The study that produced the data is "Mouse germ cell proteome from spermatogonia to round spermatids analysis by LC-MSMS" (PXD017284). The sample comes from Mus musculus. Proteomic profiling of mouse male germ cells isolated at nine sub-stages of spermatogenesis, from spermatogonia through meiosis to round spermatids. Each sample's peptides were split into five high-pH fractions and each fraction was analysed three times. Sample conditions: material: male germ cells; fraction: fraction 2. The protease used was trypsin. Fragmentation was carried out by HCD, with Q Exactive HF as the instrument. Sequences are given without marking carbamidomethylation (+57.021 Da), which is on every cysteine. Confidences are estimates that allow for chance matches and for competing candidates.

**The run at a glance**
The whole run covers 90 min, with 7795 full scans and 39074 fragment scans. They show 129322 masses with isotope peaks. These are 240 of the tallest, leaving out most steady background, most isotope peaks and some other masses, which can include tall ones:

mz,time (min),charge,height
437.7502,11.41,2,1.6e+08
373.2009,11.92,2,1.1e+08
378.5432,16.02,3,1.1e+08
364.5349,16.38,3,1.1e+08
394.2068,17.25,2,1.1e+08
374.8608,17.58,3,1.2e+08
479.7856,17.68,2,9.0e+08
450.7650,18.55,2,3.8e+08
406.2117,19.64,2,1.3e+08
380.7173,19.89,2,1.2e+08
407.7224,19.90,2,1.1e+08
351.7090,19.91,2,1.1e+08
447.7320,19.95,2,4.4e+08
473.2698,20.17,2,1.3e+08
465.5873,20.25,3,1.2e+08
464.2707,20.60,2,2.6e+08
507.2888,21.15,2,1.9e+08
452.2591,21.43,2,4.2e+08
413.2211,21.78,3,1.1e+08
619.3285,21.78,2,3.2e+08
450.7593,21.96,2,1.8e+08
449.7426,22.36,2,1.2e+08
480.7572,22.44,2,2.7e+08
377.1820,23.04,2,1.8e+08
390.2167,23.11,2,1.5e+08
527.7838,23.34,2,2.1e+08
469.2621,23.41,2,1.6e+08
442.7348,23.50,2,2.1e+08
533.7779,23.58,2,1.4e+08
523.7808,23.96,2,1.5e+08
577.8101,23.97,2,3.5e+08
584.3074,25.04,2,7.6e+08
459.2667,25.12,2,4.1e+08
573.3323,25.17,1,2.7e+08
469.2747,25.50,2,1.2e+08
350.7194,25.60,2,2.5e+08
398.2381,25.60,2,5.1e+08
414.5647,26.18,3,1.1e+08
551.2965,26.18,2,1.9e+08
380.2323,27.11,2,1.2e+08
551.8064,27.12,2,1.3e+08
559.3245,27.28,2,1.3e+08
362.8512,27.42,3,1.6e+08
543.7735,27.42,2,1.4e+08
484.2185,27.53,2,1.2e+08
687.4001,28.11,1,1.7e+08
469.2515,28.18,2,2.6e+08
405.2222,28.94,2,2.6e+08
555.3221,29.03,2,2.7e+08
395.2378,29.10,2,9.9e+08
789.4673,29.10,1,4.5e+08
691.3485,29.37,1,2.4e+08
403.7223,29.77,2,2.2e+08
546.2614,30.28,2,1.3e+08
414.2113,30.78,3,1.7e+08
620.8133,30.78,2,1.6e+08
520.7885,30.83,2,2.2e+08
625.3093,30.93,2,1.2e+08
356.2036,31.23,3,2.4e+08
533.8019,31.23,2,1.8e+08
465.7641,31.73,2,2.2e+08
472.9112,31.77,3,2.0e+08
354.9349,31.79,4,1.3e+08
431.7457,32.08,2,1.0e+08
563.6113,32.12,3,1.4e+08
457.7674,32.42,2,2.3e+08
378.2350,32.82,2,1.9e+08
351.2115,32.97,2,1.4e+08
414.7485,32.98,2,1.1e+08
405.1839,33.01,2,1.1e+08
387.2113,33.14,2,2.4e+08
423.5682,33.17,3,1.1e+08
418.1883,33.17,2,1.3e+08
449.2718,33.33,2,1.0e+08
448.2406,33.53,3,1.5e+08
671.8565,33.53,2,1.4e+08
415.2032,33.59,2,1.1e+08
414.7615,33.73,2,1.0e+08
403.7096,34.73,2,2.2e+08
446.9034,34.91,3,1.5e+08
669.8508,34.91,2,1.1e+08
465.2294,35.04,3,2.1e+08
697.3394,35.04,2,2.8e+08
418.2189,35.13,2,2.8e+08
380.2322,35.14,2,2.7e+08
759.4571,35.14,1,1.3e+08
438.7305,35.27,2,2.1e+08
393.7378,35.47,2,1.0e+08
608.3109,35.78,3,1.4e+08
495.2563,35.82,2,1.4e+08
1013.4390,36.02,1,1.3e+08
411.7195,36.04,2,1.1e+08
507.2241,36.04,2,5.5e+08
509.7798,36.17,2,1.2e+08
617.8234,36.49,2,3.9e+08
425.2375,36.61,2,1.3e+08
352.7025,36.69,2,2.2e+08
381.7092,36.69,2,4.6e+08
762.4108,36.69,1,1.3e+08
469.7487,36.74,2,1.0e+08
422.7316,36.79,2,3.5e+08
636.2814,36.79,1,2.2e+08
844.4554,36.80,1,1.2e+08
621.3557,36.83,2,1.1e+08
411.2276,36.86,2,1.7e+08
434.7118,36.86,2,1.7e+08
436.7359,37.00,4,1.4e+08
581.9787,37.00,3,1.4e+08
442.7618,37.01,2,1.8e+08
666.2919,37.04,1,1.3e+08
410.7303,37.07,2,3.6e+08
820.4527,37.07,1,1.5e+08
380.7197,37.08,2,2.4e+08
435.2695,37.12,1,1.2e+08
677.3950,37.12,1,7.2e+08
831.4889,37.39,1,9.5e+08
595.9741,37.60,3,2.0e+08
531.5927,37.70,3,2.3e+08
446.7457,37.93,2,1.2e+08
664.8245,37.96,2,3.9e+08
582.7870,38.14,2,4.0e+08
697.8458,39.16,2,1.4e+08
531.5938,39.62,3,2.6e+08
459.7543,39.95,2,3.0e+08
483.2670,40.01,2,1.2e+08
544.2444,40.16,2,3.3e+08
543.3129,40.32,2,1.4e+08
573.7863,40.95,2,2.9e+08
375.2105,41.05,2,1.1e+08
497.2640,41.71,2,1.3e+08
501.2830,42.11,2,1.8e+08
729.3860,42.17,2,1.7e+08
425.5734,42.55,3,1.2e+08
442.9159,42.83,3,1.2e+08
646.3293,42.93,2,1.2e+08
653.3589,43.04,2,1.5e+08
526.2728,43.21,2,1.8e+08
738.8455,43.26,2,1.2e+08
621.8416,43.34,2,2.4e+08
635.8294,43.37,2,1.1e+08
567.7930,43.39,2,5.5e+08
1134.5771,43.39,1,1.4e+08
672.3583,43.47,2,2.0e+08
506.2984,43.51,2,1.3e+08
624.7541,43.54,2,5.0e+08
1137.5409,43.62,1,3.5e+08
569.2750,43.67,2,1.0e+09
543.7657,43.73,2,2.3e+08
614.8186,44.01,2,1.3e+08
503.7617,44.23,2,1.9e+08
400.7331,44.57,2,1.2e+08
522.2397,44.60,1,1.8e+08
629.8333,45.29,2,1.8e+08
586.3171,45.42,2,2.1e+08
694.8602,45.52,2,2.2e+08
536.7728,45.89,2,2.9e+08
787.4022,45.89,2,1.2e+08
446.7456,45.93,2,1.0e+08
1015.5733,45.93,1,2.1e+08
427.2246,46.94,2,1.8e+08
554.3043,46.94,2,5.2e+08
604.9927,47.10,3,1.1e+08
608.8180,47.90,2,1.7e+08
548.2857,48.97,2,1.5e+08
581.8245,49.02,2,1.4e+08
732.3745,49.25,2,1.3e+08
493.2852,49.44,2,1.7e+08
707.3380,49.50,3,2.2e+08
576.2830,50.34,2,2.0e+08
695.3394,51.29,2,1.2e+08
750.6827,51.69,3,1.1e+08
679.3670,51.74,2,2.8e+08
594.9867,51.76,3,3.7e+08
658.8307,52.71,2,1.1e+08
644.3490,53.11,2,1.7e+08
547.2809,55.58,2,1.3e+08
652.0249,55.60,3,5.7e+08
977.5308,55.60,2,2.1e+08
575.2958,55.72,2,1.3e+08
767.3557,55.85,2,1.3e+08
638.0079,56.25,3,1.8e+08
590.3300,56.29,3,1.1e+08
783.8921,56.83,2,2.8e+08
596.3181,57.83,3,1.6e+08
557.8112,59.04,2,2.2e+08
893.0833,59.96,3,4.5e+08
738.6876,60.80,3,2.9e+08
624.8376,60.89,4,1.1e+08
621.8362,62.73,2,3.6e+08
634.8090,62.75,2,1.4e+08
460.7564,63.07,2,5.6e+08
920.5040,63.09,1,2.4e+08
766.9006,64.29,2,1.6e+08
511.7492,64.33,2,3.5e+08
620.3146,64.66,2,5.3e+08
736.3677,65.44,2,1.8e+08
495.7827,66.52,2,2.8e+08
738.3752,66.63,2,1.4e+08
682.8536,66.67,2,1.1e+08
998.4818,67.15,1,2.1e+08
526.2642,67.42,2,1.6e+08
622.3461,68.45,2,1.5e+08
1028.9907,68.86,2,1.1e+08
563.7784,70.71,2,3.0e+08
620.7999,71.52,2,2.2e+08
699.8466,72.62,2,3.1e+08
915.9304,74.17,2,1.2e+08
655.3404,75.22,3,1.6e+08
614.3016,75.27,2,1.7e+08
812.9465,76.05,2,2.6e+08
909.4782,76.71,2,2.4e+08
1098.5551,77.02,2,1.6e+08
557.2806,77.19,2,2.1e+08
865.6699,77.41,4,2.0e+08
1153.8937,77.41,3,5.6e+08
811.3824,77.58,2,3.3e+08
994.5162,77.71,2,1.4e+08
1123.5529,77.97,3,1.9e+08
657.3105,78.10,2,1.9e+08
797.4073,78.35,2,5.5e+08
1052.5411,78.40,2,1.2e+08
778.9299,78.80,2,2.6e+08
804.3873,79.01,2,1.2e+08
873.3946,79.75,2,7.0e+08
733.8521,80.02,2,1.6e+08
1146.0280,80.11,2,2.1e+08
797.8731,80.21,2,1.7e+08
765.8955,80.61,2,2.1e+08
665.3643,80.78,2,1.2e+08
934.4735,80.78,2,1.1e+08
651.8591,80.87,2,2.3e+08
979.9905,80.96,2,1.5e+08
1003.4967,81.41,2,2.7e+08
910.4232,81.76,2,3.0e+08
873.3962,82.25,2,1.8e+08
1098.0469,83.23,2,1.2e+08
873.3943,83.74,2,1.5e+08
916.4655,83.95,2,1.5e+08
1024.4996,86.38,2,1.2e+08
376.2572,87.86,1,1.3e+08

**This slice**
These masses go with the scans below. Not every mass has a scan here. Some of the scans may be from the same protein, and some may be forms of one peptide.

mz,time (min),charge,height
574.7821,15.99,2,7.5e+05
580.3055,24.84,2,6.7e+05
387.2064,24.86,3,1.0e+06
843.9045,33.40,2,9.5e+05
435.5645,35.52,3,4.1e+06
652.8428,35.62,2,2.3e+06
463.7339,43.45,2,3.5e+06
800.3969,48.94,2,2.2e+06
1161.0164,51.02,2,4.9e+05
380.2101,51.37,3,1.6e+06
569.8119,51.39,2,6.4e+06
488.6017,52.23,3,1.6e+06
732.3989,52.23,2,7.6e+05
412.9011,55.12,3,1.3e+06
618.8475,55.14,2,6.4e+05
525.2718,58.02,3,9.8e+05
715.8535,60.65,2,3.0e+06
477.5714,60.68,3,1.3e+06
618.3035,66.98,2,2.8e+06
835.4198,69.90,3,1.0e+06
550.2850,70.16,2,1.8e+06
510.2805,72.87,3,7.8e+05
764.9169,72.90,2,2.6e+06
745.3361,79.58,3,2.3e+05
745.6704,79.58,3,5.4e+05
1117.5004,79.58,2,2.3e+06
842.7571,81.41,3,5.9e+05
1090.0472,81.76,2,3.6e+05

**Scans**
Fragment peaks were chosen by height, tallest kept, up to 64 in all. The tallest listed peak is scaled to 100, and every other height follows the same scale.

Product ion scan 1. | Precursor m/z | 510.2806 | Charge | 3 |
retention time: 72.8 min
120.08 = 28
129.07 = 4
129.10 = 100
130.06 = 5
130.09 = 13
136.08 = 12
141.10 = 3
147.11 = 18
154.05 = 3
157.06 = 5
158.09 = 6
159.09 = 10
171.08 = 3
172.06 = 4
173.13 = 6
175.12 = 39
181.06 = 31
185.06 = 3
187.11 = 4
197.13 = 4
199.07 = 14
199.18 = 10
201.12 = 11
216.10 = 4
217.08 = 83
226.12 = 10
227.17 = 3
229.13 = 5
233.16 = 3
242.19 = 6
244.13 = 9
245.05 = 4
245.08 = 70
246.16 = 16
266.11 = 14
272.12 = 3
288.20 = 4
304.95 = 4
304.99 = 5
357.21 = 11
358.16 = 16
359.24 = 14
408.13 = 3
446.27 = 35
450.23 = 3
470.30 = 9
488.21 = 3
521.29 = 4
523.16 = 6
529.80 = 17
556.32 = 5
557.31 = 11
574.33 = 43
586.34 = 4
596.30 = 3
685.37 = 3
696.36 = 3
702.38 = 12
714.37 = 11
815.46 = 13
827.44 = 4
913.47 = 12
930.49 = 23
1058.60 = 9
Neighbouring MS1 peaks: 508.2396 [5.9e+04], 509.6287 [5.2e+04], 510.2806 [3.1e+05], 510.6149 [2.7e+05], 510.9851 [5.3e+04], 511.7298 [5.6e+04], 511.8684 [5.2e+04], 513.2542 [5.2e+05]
Peak annotations:
175.12	y1 +R
246.16	y2 +A
359.24	y3 +I
446.27	y4 +S
574.33	y5 +Q
702.38	y6 +Q
815.46	y7 +L
930.49	y8 +D
1058.60	y9 +K
529.80	y9 2+
586.34	y10 2+ +L
245.08	b2 +DE
358.16	b3 +L
714.37	b6 +LKD
827.44	b7 +L
158.09	y1-NH3
229.13	y2-NH3
556.32	y5-H2O
557.31	y5-NH3
685.37	y6-NH3
913.47	y8-NH3
521.29	y9-NH3 2+
696.36	b6-H2O
217.08	a2
173.13	internal-SI-CO
199.18	internal-LL-CO
201.12	internal-SI
216.10	internal-QS
227.17	internal-LL
242.19	internal-LK
244.13	internal-KD
357.21	internal-LKD
470.30	internal-LLKD
What it could be: {"DELLKDLQQSIAR": 0.99}
Protein: Programmed cell death 6-interacting protein (Pdcd6ip, Q9WU78)

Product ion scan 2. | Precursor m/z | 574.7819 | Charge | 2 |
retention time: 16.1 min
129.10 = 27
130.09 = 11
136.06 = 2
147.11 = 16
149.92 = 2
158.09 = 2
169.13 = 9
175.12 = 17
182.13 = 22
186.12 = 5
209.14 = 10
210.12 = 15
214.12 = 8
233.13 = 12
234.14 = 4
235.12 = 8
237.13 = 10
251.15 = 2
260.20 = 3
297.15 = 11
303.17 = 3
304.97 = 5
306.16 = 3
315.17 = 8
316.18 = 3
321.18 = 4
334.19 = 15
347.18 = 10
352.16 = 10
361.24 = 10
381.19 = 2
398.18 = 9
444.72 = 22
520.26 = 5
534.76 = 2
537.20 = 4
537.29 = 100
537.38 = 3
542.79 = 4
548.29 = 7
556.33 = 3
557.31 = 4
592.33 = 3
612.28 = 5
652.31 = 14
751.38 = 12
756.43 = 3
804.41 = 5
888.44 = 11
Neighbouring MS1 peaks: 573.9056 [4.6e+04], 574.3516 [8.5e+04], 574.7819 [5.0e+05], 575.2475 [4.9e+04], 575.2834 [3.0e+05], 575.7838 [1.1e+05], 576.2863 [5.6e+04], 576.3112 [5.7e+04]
Peak annotations:
175.12	y1 +R
303.17	y2 +Q
537.29	y4 +PH
652.31	y5 +D
751.38	y6 +V
888.44	y7 +H
444.72	y7 2+
398.18	b3 +M(ox)LH
612.28	b5 +VD
158.09	y1-NH3
520.26	y4-NH3
334.19	b3-CH4SO
233.13	a2
542.79	precursor-CH4SO 2+
209.14	internal-HV-CO
235.12	internal-PH
237.13	internal-HV
251.15	internal-LH
352.16	internal-HVD
What it could be: {"M(ox)LHVDPHQR": 0.99}
Protein: Ribosomal protein S6 kinase alpha-1 (Rps6ka1, P18653) (or a close relative)

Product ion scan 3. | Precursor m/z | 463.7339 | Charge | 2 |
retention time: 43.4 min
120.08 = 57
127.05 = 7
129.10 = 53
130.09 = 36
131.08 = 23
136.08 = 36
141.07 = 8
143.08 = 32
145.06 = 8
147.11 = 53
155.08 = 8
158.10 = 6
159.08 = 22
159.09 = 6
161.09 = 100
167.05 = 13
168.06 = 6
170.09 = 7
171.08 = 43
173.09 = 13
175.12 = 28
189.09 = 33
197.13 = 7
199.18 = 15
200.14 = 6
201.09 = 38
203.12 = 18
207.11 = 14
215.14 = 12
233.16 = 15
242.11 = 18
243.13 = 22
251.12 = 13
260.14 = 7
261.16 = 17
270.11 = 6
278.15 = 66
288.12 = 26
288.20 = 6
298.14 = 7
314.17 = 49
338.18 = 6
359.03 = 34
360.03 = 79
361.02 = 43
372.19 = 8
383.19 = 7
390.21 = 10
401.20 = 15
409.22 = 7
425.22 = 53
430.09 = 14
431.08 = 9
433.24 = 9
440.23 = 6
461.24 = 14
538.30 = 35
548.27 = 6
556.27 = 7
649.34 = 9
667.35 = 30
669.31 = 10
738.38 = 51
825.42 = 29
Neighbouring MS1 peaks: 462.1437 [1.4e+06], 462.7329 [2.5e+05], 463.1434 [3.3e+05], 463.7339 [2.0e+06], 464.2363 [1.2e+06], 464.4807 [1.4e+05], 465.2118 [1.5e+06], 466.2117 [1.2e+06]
Peak annotations:
147.11	y1 +K
278.15	y2 +M
425.22	y3 +F
538.30	y4 +L
667.35	y5 +E
738.38	y6 +A
825.42	y7 +S
189.09	b2 +TS
129.10	y1-H2O
130.09	y1-NH3
260.14	y2-H2O
649.34	y5-H2O
171.08	b2-H2O
242.11	b3-H2O
161.09	a2
131.08	internal-SA-CO
141.07	internal-SA-H2O
159.08	internal-SA
173.09	internal-AE-CO
201.09	internal-AE
215.14	internal-EL-CO
233.16	internal-LF-CO
243.13	internal-EL
261.16	internal-LF
270.11	internal-SAE-H2O
288.12	internal-SAE
314.17	internal-AEL
401.20	internal-SAEL
461.24	internal-AELF
120.08	immonium F
What it could be: {"TSAELFMK": 0.99}
Protein: SHC SH2 domain-binding protein 1 (Shcbp1, Q9Z179)

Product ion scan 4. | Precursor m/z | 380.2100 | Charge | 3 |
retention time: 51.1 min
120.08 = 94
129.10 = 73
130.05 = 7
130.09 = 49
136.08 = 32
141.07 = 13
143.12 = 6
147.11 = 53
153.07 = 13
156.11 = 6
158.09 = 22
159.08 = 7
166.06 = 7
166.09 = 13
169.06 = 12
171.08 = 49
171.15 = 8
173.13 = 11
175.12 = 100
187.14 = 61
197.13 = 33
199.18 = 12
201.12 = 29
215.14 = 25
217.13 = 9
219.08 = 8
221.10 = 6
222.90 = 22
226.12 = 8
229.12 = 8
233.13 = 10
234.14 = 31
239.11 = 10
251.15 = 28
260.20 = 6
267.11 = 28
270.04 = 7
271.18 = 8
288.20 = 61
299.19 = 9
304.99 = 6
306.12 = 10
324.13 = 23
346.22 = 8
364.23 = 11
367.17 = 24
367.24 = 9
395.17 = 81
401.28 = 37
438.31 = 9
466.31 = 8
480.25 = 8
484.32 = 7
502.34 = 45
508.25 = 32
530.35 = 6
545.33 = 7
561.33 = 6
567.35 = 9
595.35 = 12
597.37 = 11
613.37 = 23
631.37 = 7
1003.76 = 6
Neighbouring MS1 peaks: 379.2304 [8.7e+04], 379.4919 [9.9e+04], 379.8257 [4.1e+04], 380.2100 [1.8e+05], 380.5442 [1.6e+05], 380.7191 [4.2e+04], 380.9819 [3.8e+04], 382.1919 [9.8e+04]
Peak annotations:
175.12	y1 +R
288.20	y2 +L
401.28	y3 +L
502.34	y4 +T
631.37	y5 +E
267.11	b2 +HE
324.13	b3 +G
395.17	b4 +A
508.25	b5 +L
158.09	y1-NH3
271.18	y2-NH3
484.32	y4-H2O
613.37	y5-H2O
306.12	b3-H2O
239.11	a2
367.17	a4
480.25	a5
What it could be: {"HEGALETLLR": 0.99}
Protein: Programmed cell death 6-interacting protein (Pdcd6ip, Q9WU78)

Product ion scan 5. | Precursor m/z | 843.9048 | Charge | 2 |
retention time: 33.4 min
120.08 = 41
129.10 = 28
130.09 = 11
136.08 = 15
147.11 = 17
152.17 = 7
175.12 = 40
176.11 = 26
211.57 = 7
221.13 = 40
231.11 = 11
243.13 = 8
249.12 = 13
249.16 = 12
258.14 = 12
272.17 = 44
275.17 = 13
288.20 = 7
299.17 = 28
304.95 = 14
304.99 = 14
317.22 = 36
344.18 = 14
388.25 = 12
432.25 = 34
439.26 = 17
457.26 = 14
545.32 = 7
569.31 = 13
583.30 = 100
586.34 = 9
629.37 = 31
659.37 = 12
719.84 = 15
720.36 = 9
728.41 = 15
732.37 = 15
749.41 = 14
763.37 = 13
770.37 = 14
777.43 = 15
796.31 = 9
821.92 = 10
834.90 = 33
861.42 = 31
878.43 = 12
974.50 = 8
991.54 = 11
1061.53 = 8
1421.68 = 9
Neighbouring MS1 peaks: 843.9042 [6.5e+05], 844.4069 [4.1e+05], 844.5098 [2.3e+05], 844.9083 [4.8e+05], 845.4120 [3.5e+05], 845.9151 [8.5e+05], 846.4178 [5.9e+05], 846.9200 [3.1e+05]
Peak annotations:
175.12	y1 +R
272.17	y2 +P
586.34	y5 +SAR
749.41	y6 +Y
878.43	y7 +E
991.54	y8 +I
583.30	y10 2+ +SS
719.84	y13 2+ +GTD
770.37	y14 2+ +T
249.12	b2 +FT
569.31	y5-NH3
732.37	y6-NH3
861.42	y7-NH3
974.50	y8-NH3
1061.53	y9-NH3
1421.68	y13-NH3
231.11	b2-H2O
221.13	a2
834.90	precursor-H2O 2+
120.08	immonium F
136.08	immonium Y
What it could be: {"FTGTDSSIEYSARPR": 0.99}
Protein: Sorting nexin-16 (Snx16, Q8C080)

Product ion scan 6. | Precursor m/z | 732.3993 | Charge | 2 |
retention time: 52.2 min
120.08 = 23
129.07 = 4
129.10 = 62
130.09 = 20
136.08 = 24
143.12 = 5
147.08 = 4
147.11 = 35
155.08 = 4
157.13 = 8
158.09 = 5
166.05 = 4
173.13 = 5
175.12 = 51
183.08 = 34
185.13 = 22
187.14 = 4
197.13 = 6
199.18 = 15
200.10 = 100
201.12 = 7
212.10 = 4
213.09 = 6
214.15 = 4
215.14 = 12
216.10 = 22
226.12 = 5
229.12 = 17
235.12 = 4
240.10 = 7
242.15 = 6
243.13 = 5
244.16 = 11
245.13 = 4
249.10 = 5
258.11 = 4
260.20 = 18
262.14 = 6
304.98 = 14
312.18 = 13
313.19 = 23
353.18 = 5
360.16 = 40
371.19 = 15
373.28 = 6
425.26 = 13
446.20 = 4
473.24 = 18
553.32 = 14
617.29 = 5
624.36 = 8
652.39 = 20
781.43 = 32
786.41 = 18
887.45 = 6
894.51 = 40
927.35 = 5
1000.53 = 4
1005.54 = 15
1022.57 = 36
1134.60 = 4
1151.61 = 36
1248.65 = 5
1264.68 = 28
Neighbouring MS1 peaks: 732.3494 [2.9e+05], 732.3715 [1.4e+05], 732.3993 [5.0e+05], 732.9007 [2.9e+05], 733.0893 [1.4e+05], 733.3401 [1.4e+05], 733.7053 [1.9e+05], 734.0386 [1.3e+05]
Peak annotations:
175.12	y1 +R
312.18	y2 +H
425.26	y3 +L
553.32	y4 +Q
652.39	y5 +V
781.43	y6 +E
894.51	y7 +L
1022.57	y8 +Q
1151.61	y9 +E
200.10	b2 +AQ
313.19	b3 +L
158.09	y1-NH3
1005.54	y8-NH3
183.08	b2-NH3
201.12	internal-EV-CO
214.15	internal-QL-CO
215.14	internal-LE-CO
229.12	internal-EV
240.10	internal-EQ-H2O
242.15	internal-QL
243.13	internal-LE
258.11	internal-EQ
353.18	internal-QLE-H2O
371.19	internal-QLE
What it could be: {"AQLEQLEVQLHR": 0.99}
Protein: Protein Spindly (Spdl1, Q923A2)

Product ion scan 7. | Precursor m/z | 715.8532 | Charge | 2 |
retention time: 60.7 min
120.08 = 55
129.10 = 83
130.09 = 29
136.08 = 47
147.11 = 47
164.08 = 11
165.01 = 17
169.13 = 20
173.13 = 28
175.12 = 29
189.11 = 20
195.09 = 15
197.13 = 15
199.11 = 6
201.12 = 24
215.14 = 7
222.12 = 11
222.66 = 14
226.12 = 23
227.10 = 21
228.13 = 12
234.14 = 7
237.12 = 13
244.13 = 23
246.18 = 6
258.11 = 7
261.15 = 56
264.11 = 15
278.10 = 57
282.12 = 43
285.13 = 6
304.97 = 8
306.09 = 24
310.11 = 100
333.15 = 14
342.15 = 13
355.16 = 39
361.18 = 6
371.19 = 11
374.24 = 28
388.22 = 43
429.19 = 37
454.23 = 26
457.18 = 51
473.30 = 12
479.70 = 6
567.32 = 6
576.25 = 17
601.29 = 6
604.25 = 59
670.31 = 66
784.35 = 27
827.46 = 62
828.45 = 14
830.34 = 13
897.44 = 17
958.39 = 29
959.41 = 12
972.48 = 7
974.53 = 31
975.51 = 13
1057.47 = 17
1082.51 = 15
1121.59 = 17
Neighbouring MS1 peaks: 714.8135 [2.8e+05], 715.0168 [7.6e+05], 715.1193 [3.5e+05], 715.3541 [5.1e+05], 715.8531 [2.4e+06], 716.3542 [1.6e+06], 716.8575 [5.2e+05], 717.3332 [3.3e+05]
Peak annotations:
147.11	y1 +K
261.15	y2 +N
374.24	y3 +L
473.30	y4 +V
827.46	y7 +PEQ
974.53	y8 +F
1121.59	y9 +F
310.11	b3 +N(deam)GH
457.18	b4 +F
604.25	b5 +F
830.34	b7 +PE
958.39	b8 +Q
479.70	b8 2+
1057.47	b9 +V
129.10	y1-H2O
130.09	y1-NH3
244.13	y2-NH3
342.15	b6-H2O 2+
282.12	a3
429.19	a4
576.25	a5
195.09	internal-GH
199.11	internal-PE-CO
227.10	internal-PE
228.13	internal-QV
258.11	internal-EQ
285.13	internal-HF
355.16	internal-PEQ
454.23	internal-PEQV
120.08	immonium F
What it could be: {"N(deam)GHFFPEQVLNK": 0.95}
Protein: Phosphoinositide 3-kinase regulatory subunit 4 (Pik3r4, Q8VD65)

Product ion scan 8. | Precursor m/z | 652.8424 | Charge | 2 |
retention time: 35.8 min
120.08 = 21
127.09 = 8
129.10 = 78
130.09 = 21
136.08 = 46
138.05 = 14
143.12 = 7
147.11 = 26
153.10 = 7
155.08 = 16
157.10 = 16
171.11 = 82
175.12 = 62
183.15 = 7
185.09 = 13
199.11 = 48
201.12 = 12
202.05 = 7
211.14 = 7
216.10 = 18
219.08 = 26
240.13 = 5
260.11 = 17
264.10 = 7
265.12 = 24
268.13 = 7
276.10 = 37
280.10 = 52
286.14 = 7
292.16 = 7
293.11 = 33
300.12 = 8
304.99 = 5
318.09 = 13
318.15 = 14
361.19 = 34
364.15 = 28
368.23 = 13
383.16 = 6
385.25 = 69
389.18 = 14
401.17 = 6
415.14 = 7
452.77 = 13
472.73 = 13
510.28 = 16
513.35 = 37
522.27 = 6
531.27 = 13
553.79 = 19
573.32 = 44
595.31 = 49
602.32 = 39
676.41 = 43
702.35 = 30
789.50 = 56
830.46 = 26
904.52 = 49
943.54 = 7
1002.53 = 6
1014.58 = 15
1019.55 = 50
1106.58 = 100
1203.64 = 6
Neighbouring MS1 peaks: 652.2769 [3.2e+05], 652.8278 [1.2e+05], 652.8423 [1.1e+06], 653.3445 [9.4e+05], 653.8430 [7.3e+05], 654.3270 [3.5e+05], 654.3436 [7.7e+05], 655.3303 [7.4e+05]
Peak annotations:
175.12	y1 +R
385.25	y3 +PL
513.35	y4 +K
676.41	y5 +Y
789.50	y6 +L
904.52	y7 +D
452.77	y7 2+
1019.55	y8 +N(deam)
510.28	y8 2+
1106.58	y9 +S
553.79	y9 2+
1203.64	y10 +P
602.32	y10 2+
199.11	b2 +TP
286.14	b3 +S
401.17	b4 +N(deam)
368.23	y3-NH3
1002.53	y8-NH3
268.13	b3-H2O
383.16	b4-H2O
171.11	a2
157.10	internal-PS-CO
183.15	internal-PL-CO
185.09	internal-PS
211.14	internal-PL
292.16	internal-YK
300.12	internal-PSN(deam)
318.09	internal-SN(deam)D
415.14	internal-PSN(deam)D
136.08	immonium Y
What it could be: {"TPSN(deam)DLYKPLR": 0.99}
Protein: Programmed cell death 6-interacting protein (Pdcd6ip, Q9WU78)

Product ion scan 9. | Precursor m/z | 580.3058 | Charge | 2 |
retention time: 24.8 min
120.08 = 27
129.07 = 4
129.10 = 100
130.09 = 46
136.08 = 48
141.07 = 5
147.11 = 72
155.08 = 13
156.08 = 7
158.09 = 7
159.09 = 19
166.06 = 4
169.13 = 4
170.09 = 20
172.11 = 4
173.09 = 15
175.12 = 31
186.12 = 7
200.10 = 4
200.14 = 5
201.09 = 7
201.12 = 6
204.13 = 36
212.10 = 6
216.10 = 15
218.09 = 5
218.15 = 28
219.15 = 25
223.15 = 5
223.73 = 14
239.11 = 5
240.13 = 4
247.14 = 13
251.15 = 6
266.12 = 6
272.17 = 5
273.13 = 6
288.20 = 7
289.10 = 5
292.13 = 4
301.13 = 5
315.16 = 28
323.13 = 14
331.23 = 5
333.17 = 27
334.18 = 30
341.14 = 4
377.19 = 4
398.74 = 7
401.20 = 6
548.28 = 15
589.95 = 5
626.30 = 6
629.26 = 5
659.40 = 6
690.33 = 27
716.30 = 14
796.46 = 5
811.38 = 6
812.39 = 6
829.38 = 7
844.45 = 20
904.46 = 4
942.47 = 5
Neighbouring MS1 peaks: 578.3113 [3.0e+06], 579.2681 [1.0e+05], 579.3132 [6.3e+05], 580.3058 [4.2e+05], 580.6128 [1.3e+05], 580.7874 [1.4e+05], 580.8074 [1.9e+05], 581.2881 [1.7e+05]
Peak annotations:
147.11	y1 +K
218.15	y2 +A
331.23	y3 +L
659.40	y6 +QSI
796.46	y7 +H
398.74	y7 2+
201.09	b2 +AE
629.26	b5 +YHQ
716.30	b6 +S
829.38	b7 +I
942.47	b8 +L
129.10	y1-H2O
130.09	y1-NH3
200.14	y2-H2O
201.12	y2-NH3
811.38	b7-H2O
173.09	a2
136.08	immonium Y
812.39	b7-H2O isotope
What it could be: {"AEYHQSILAK": 0.99}
Protein: Programmed cell death 6-interacting protein (Pdcd6ip, Q9WU78)

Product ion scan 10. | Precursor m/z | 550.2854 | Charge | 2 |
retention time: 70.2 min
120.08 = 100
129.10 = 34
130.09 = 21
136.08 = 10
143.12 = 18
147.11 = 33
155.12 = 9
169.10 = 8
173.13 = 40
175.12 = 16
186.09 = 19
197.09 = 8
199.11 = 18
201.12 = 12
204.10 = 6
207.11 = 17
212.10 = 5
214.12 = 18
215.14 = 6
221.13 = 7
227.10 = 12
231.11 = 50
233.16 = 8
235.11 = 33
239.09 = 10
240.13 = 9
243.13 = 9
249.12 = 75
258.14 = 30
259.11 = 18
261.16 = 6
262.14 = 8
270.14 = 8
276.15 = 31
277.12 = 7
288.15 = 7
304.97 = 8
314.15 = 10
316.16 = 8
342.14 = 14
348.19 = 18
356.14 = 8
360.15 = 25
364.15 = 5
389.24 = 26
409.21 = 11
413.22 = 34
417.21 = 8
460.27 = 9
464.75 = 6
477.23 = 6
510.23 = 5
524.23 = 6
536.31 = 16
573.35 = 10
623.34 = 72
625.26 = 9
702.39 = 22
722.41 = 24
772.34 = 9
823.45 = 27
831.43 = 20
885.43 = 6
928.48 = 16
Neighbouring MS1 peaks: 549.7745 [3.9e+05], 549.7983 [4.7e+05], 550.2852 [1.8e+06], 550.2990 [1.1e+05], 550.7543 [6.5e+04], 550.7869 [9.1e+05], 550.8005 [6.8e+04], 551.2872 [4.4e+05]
Peak annotations:
147.11	y1 +K
276.15	y2 +E
389.24	y3 +L
536.31	y4 +F
623.34	y5 +S
722.41	y6 +V
823.45	y7 +T
277.12	b2 +EF
477.23	b4 +TV
129.10	y1-H2O
130.09	y1-NH3
258.14	y2-H2O
259.11	b2-H2O
360.15	b3-H2O
249.12	a2
173.13	internal-TV-CO
201.12	internal-TV
207.11	internal-SF-CO
215.14	internal-LE-CO
233.16	internal-FL-CO
235.11	internal-SF
243.13	internal-LE
261.16	internal-FL
270.14	internal-TVS-H2O
288.15	internal-TVS
348.19	internal-FTV
120.08	immonium F
What it could be: {"EFTVSFLEK": 0.99}
Protein: SHC SH2 domain-binding protein 1 (Shcbp1, Q9Z179)
Looks chimeric with: GLPEELWVR, charge 2, m/z 549.80; its peaks: y1 175.12, y4 573.35, y5 702.39, y6 831.43, y7 928.48

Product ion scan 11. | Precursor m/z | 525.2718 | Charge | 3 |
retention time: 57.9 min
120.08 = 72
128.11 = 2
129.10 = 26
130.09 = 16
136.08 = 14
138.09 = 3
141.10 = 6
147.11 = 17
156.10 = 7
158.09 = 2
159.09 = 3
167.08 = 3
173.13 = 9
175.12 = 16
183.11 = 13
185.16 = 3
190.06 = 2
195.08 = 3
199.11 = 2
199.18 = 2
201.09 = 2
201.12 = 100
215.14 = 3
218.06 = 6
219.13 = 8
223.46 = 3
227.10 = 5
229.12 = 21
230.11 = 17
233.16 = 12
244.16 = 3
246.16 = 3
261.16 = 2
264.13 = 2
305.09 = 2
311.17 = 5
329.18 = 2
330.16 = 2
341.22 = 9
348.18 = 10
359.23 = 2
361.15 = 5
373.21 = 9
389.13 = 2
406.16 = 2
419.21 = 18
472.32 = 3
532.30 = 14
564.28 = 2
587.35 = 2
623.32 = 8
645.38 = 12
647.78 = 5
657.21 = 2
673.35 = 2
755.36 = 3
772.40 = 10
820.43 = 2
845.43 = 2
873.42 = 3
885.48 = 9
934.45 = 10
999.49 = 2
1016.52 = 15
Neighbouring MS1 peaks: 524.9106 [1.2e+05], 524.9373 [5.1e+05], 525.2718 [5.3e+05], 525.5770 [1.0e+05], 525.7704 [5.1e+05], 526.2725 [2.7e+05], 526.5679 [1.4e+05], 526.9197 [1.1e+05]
Peak annotations:
147.11	y1 +K
373.21	y3 +PE
772.40	y6 +NRE
885.48	y7 +I
1016.52	y8 +M
623.32	y10 2+ +TQ
229.12	b2 +DL
129.10	y1-H2O
130.09	y1-NH3
755.36	y6-NH3
999.49	y8-NH3
564.28	y9-NH3 2+
201.12	a2
311.17	internal-VTQ-H2O
329.18	internal-VTQ
What it could be: {"DLVTQMINREPEK picked at isotope +1": 0.99}
Protein: Phosphoinositide 3-kinase regulatory subunit 4 (Pik3r4, Q8VD65)

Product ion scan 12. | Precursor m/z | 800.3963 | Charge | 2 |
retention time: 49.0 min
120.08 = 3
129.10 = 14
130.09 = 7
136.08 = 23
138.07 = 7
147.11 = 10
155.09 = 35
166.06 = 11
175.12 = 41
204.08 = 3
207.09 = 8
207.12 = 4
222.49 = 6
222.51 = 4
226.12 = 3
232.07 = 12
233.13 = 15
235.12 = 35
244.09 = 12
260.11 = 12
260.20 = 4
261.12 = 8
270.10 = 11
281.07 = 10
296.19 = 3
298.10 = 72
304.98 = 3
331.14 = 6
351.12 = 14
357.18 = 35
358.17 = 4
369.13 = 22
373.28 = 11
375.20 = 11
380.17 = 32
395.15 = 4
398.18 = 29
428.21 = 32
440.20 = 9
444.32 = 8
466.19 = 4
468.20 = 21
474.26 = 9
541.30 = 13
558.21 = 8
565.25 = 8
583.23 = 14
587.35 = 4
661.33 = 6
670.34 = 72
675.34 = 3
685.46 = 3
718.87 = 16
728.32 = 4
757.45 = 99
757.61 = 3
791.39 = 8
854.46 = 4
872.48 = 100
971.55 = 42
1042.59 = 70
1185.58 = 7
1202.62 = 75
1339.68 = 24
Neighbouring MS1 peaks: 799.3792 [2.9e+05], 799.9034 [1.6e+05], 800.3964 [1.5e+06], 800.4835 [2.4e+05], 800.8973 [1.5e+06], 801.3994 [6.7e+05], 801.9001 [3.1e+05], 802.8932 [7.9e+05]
Peak annotations:
175.12	y1 +R
375.20	y3 +AE
474.26	y4 +V
587.35	y5 +L
757.45	y7 +GL
872.48	y8 +N(deam)
971.55	y9 +V
1042.59	y10 +A
1202.62	y11 +C
1339.68	y12 +H
670.34	y12 2+
718.87	y13 2+ +P
261.12	b2 +YP
398.18	b3 +H
558.21	b4 +C
728.32	b6 +AV
358.17	y3-NH3
380.17	b3-H2O
233.13	a2
791.39	precursor-H2O 2+
204.08	internal-CA-CO
207.12	internal-PH-CO
232.07	internal-CA
235.12	internal-PH
270.10	internal-HC-CO
298.10	internal-HC
331.14	internal-CAV
369.13	internal-HCA
395.15	internal-PHC
466.19	internal-PHCA
468.20	internal-HCAV
565.25	internal-PHCAV
136.08	immonium Y
What it could be: {"YPHCAVN(deam)GLLVAER": 0.99}
Protein: ER membrane protein complex subunit 8 (Emc8, O70378)

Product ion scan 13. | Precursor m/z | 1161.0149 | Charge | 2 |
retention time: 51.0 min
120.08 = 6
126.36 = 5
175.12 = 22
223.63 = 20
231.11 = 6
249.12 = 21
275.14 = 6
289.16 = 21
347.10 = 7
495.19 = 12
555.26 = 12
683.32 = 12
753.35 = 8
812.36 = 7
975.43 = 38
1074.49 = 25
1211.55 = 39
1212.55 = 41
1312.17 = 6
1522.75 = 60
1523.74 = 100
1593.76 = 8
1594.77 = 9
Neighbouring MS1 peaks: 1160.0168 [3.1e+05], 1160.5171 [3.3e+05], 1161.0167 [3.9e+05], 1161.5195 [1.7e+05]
Peak annotations:
175.12	y1 +R
289.16	y2 +N
555.26	y4 +HE
683.32	y5 +Q
812.36	y6 +E
975.43	y7 +Y
1074.49	y8 +V
1211.55	y9 +H
1522.75	y12 +PTI
1593.76	y13 +A
249.12	b2 +FT
495.19	b4 +MD
753.35	y12-NH3 2+
231.11	b2-H2O
347.10	internal-DCA
120.08	immonium F
1212.55	y9 isotope
1594.77	y13 isotope
What it could be: {"FTMDCAAPTIHVYEQHENR picked at isotope +2": 0.99}
Protein: ER membrane protein complex subunit 8 (Emc8, O70378)

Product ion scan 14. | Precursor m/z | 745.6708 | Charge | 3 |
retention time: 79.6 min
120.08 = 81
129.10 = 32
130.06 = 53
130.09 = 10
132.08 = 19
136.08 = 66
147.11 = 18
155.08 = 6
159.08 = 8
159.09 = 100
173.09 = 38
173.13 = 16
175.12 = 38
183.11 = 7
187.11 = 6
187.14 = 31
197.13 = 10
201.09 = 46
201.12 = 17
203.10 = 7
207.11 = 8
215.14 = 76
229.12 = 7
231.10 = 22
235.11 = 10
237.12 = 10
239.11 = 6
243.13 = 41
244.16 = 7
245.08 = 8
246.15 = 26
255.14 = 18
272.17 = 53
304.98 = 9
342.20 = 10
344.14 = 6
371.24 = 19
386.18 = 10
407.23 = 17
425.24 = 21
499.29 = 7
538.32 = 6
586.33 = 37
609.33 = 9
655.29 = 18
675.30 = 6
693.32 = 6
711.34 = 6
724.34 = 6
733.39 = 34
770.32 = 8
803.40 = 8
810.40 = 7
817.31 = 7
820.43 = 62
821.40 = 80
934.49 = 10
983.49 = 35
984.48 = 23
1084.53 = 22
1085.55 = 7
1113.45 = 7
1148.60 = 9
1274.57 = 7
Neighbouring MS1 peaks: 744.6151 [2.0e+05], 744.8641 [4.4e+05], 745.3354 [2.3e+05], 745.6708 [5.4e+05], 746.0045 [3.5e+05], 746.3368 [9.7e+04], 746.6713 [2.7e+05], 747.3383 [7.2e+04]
Peak annotations:
175.12	y1 +R
272.17	y2 +P
371.24	y3 +V
499.29	y4 +Q
586.33	y5 +S
733.39	y6 +F
820.43	y7 +S
983.49	y8 +Y
1084.53	y9 +T
201.09	b2 +AE
817.31	b8
255.14	y2-NH3
803.40	y7-NH3
173.09	a2
197.13	internal-VP
201.12	internal-EV-CO
207.11	internal-SF-CO
229.12	internal-EV
235.11	internal-SF
245.08	internal-DE
344.14	internal-EVD
120.08	immonium F
136.08	immonium Y
159.09	immonium W
What it could be: {"AEVDEGDTFWTYSFSQVPR picked at isotope +1": 0.99}
Protein: Telomerase Cajal body protein 1 (Wrap53, Q8VC51)

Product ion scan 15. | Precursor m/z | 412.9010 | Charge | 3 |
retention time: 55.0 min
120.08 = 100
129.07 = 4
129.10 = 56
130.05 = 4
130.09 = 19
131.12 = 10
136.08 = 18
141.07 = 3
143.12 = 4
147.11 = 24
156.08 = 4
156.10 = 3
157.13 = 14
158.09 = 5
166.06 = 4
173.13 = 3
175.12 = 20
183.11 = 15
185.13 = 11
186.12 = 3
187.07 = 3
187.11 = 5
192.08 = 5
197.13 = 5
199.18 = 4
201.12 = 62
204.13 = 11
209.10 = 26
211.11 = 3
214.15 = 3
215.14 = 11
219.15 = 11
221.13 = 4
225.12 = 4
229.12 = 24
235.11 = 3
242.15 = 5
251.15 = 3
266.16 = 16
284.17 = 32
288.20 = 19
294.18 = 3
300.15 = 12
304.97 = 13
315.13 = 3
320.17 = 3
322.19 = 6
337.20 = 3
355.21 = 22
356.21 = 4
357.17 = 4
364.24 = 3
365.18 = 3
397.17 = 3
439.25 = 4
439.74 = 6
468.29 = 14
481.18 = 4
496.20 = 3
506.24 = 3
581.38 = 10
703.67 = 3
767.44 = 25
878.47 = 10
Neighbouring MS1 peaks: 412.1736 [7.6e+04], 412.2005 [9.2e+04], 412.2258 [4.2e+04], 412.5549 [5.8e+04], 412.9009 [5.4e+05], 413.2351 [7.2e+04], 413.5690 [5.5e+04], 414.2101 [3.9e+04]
Peak annotations:
147.11	y1 +K
284.17	y2 +H
355.21	y3 +A
468.29	y4 +L
581.38	y5 +L
767.44	y7 +GE
229.12	b2 +LD
129.10	y1-H2O
130.09	y1-NH3
266.16	y2-H2O
337.20	y3-H2O
878.47	y8-NH3
439.25	y8-H2O 2+
439.74	y8-NH3 2+
211.11	b2-H2O
201.12	a2
300.15	internal-GEL
315.13	internal-QGE
322.19	internal-LAH
356.21	internal-ELL
What it could be: {"LDLQGELLAHK": 0.99}
Protein: Protein Spindly (Spdl1, Q923A2)

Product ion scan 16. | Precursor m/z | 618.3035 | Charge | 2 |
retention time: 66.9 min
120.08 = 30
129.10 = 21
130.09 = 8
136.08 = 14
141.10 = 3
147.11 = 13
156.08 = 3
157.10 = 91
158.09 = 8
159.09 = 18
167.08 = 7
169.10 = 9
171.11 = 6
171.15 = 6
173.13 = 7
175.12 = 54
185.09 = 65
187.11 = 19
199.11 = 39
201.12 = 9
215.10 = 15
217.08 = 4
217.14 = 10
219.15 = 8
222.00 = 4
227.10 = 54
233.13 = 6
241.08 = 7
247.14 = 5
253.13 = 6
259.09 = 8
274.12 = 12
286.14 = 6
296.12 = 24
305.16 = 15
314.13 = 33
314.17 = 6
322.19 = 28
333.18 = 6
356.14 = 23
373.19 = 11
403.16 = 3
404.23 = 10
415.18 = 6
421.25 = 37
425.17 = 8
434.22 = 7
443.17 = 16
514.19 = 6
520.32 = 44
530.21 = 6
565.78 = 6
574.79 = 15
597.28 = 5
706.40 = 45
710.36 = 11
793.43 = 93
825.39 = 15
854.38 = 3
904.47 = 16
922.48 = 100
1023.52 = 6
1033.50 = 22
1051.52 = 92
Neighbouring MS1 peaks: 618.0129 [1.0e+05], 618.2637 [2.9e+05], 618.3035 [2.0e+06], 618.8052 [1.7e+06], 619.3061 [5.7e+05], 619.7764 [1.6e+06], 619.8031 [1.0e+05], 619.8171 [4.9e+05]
Peak annotations:
175.12	y1 +R
322.19	y2 +F
421.25	y3 +V
520.32	y4 +V
706.40	y5 +W
793.43	y6 +S
922.48	y7 +E
1051.52	y8 +E
574.79	y9 2+ +P
185.09	b2 +SP
314.13	b3 +E
443.17	b4 +E
530.21	b5 +S
158.09	y1-NH3
305.16	y2-NH3
404.23	y3-NH3
904.47	y7-H2O
1033.50	y8-H2O
565.78	y9-H2O 2+
167.08	b2-H2O
296.12	b3-H2O
425.17	b4-H2O
157.10	a2
415.18	a4
199.11	internal-PE-CO
217.08	internal-ES
219.15	internal-VF-CO
227.10	internal-PE
241.08	internal-EE-H2O
247.14	internal-VF
259.09	internal-EE
274.12	internal-SW
356.14	internal-PEE
373.19	internal-SWV
403.16	internal-ESW
120.08	immonium F
159.09	immonium W
What it could be: {"SPEESWVVFR": 0.99}
Protein: Sorting nexin-16 (Snx16, Q8C080)

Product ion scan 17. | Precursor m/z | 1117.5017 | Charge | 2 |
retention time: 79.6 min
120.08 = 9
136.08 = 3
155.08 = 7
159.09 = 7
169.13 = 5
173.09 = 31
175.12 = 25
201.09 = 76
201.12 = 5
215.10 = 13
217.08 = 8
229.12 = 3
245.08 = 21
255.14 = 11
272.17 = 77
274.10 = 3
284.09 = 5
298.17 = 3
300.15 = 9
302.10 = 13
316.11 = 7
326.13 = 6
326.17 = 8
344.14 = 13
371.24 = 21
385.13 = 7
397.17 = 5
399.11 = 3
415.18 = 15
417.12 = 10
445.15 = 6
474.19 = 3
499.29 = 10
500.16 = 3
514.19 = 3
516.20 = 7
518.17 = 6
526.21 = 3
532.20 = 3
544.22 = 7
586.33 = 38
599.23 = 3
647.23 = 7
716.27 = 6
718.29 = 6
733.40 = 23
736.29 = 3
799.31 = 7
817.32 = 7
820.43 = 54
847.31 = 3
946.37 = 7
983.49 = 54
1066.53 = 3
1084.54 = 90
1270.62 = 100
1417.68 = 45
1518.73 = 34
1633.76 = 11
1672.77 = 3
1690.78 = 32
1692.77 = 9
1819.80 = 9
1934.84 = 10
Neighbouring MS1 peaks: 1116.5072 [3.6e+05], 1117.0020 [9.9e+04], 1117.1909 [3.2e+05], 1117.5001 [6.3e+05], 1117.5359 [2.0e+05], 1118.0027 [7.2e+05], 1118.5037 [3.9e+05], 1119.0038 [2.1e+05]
Peak annotations:
175.12	y1 +R
272.17	y2 +P
371.24	y3 +V
499.29	y4 +Q
586.33	y5 +S
733.40	y6 +F
820.43	y7 +S
983.49	y8 +Y
1084.54	y9 +T
1270.62	y10 +W
1417.68	y11 +F
1518.73	y12 +T
1633.76	y13 +D
1690.78	y14 +G
1934.84	y16 +DE
201.09	b2 +AE
300.15	b3 +V
415.18	b4 +D
544.22	b5 +E
716.27	b7 +GD
817.32	b8 +T
255.14	y2-NH3
1066.53	y9-H2O
1672.77	y14-H2O
397.17	b4-H2O
526.21	b5-H2O
799.31	b8-H2O
946.37	b9-H2O
173.09	a2
201.12	internal-EV-CO
215.10	internal-VD
217.08	internal-DT
229.12	internal-EV
245.08	internal-DE
274.10	internal-GDT
284.09	internal-DEG-H2O
302.10	internal-DEG
326.13	internal-EVD-H2O
344.14	internal-EVD
417.12	internal-DEGD
120.08	immonium F
136.08	immonium Y
159.09	immonium W
What it could be: {"AEVDEGDTFWTYSFSQVPR": 0.99}
Protein: Telomerase Cajal body protein 1 (Wrap53, Q8VC51)

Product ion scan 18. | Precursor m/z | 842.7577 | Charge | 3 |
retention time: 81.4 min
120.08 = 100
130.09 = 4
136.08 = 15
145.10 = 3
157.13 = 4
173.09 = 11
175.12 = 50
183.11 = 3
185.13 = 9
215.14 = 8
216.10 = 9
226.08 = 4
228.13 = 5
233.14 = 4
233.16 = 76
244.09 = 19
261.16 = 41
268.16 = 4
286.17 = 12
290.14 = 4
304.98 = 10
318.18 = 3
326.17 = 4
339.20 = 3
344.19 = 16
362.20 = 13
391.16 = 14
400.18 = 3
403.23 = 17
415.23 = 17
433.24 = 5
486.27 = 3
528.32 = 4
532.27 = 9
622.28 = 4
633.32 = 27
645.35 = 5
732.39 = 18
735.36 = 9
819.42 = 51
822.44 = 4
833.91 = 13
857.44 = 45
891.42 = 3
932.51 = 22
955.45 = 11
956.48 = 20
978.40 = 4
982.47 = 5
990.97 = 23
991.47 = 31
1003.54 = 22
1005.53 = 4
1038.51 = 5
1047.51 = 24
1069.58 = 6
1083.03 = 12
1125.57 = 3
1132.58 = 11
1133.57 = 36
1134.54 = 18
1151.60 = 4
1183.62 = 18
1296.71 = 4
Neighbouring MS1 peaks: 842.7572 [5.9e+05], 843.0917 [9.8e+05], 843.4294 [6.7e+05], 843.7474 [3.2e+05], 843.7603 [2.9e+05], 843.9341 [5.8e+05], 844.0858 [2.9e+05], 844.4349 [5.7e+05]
Peak annotations:
175.12	y1 +R
290.14	y2 +D
403.23	y3 +L
532.27	y4 +E
633.32	y5 +T
732.39	y6 +V
819.42	y7 +S
932.51	y8 +L
1003.54	y9 +A
1132.58	y10 +E
891.42	y16 2+
955.45	y17 2+ +Q
990.97	y18 2+ +A
1047.51	y19 2+ +L
1083.03	y20 2+ +A
1133.57	y21 2+ +T
261.16	b2 +FL
362.20	b3 +T
433.24	b4 +A
1038.51	b10
1151.60	b11 +I
982.47	y18-NH3 2+
344.19	b3-H2O
415.23	b4-H2O
528.32	b5-H2O
233.16	a2
145.10	internal-TA-CO
157.13	internal-AL-CO
173.09	internal-TA
185.13	internal-AL
215.14	internal-LT
216.10	internal-NE-CO
226.08	internal-NE-H2O
228.13	internal-IN
244.09	internal-NE
268.16	internal-LTA-H2O
286.17	internal-LTA
120.08	immonium F
991.47	y18 2+ isotope
What it could be: {"FLTALAQDGVINEEALSVTELDR with a sodium ion in place of a proton (+21.982 Da); the site is not settled": 0.90}
Protein: Programmed cell death 6-interacting protein (Pdcd6ip, Q9WU78)

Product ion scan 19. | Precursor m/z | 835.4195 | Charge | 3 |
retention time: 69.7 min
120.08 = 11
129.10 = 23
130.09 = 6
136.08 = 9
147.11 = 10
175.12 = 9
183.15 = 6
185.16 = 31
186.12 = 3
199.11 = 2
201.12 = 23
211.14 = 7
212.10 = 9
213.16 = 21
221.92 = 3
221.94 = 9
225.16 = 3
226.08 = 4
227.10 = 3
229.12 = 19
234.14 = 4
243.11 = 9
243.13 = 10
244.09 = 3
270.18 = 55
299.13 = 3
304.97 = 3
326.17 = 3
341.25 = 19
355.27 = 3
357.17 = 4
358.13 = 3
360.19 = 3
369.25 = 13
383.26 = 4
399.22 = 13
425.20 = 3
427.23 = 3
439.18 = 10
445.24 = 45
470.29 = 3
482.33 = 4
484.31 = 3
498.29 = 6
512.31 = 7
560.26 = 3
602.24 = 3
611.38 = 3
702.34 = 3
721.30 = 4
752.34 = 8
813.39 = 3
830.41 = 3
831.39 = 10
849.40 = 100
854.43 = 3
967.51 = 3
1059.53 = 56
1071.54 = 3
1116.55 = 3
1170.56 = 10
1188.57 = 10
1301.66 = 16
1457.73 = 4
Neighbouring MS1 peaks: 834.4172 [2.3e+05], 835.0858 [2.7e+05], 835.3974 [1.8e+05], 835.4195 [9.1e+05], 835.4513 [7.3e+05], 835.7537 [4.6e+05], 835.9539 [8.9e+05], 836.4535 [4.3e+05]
Peak annotations:
147.11	y1 +K
234.14	y2 +S
445.24	y4 +PN
560.26	y5 +D
702.34	y7 +AA
1071.54	y10 +LQQ
229.12	b2 +VE
129.10	y1-H2O
130.09	y1-NH3
427.23	y4-H2O
1170.56	b22-NH3 2+
201.12	a2
What it could be: {"VENQDLQVQLGHALQQAADPNSK picked at isotope +1": 0.90}
Protein: Protein Spindly (Spdl1, Q923A2)

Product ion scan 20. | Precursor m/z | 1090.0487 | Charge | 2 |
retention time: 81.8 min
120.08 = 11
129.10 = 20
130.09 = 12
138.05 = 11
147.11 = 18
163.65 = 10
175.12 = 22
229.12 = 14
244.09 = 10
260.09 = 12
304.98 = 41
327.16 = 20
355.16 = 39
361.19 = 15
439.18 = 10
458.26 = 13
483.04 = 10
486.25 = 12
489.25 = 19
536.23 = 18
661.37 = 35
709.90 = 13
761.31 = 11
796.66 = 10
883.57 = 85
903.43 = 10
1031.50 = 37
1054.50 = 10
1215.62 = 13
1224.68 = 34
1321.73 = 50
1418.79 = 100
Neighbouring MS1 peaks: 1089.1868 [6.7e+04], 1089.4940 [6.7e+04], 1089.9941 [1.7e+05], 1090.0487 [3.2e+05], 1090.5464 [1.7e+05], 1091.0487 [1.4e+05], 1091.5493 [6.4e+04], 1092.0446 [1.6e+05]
Peak annotations:
147.11	y1 +K
883.57	y8
1224.68	y11 +PED
1321.73	y12 +P
661.37	y12 2+
1418.79	y13 +P
709.90	y13 2+
260.09	b3 +N(deam)GS
486.25	b5 +LL
761.31	b7 +DC
129.10	y1-H2O
130.09	y1-NH3
355.16	b4-H2O
458.26	a5
229.12	internal-LD
439.18	internal-PPED
536.23	internal-PPPED
What it could be: {"N(deam)GSLLDCPPPEDPTIAQLLK": 0.90}
Protein: Phosphoinositide 3-kinase regulatory subunit 4 (Pik3r4, Q8VD65)

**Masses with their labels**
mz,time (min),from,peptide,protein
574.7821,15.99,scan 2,M(ox)LHVDPHQR,Rps6ka1 (or a close relative)
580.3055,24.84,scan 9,AEYHQSILAK,Pdcd6ip
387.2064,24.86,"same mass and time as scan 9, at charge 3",AEYHQSILAK,Pdcd6ip
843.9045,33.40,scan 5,FTGTDSSIEYSARPR,Snx16
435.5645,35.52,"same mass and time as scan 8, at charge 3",TPSN(deam)DLYKPLR,Pdcd6ip
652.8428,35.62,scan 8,TPSN(deam)DLYKPLR,Pdcd6ip
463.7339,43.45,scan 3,TSAELFMK,Shcbp1
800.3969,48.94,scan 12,YPHCAVN(deam)GLLVAER,Emc8
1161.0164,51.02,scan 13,FTMDCAAPTIHVYEQHENR picked at isotope +2,Emc8
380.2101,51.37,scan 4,HEGALETLLR,Pdcd6ip
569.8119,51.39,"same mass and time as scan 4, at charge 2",HEGALETLLR,Pdcd6ip
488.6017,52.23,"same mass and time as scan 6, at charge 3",AQLEQLEVQLHR,Spdl1
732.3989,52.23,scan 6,AQLEQLEVQLHR,Spdl1
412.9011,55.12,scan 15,LDLQGELLAHK,Spdl1
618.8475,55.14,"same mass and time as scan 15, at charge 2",LDLQGELLAHK,Spdl1
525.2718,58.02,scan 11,DLVTQMINREPEK picked at isotope +1,Pik3r4
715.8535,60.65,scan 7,N(deam)GHFFPEQVLNK,Pik3r4
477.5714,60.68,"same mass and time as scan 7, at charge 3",N(deam)GHFFPEQVLNK,Pik3r4
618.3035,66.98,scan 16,SPEESWVVFR,Snx16
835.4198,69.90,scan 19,VENQDLQVQLGHALQQAADPNSK picked at isotope +1,Spdl1
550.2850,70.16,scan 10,EFTVSFLEK,Shcbp1
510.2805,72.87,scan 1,DELLKDLQQSIAR,Pdcd6ip
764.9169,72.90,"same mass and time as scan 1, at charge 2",DELLKDLQQSIAR,Pdcd6ip
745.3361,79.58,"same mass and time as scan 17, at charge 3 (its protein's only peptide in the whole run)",AEVDEGDTFWTYSFSQVPR,Wrap53 (rests on one peptide)
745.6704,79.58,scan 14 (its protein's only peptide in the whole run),AEVDEGDTFWTYSFSQVPR picked at isotope +1,Wrap53 (rests on one peptide)
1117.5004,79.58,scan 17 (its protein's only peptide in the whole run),AEVDEGDTFWTYSFSQVPR,Wrap53 (rests on one peptide)
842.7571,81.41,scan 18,FLTALAQDGVINEEALSVTELDR with a sodium ion in place of a proton (+21.982 Da); the site is not settled,Pdcd6ip
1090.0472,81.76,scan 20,N(deam)GSLLDCPPPEDPTIAQLLK,Pik3r4

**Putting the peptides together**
- Scans 1, 4, 8, 9 and 18: 5 peptides of Programmed cell death 6-interacting protein (Pdcd6ip, Q9WU78). These scans cover residues 61-70, 256-265, 479-489, 584-606 and 703-715 of its 869 residues.
- Scans 3 and 10: 2 peptides of SHC SH2 domain-binding protein 1 (Shcbp1, Q9Z179). These scans cover residues 100-108 and 473-480 of its 668 residues.
- Scans 5 and 16: 2 peptides of Sorting nexin-16 (Snx16, Q8C080). These scans cover residues 77-91 and 134-143 of its 344 residues.
- Scans 6, 15 and 19: 3 peptides of Protein Spindly (Spdl1, Q923A2). These scans cover residues 88-99, 133-143 and 231-253 of its 608 residues.
- Scans 7, 11 and 20: 3 peptides of Phosphoinositide 3-kinase regulatory subunit 4 (Pik3r4, Q8VD65). These scans cover residues 269-280, 288-300 and 753-772 of its 1358 residues.
- Scans 12 and 13: 2 peptides of ER membrane protein complex subunit 8 (Emc8, O70378). These scans cover residues 21-34 and 129-147 of its 207 residues.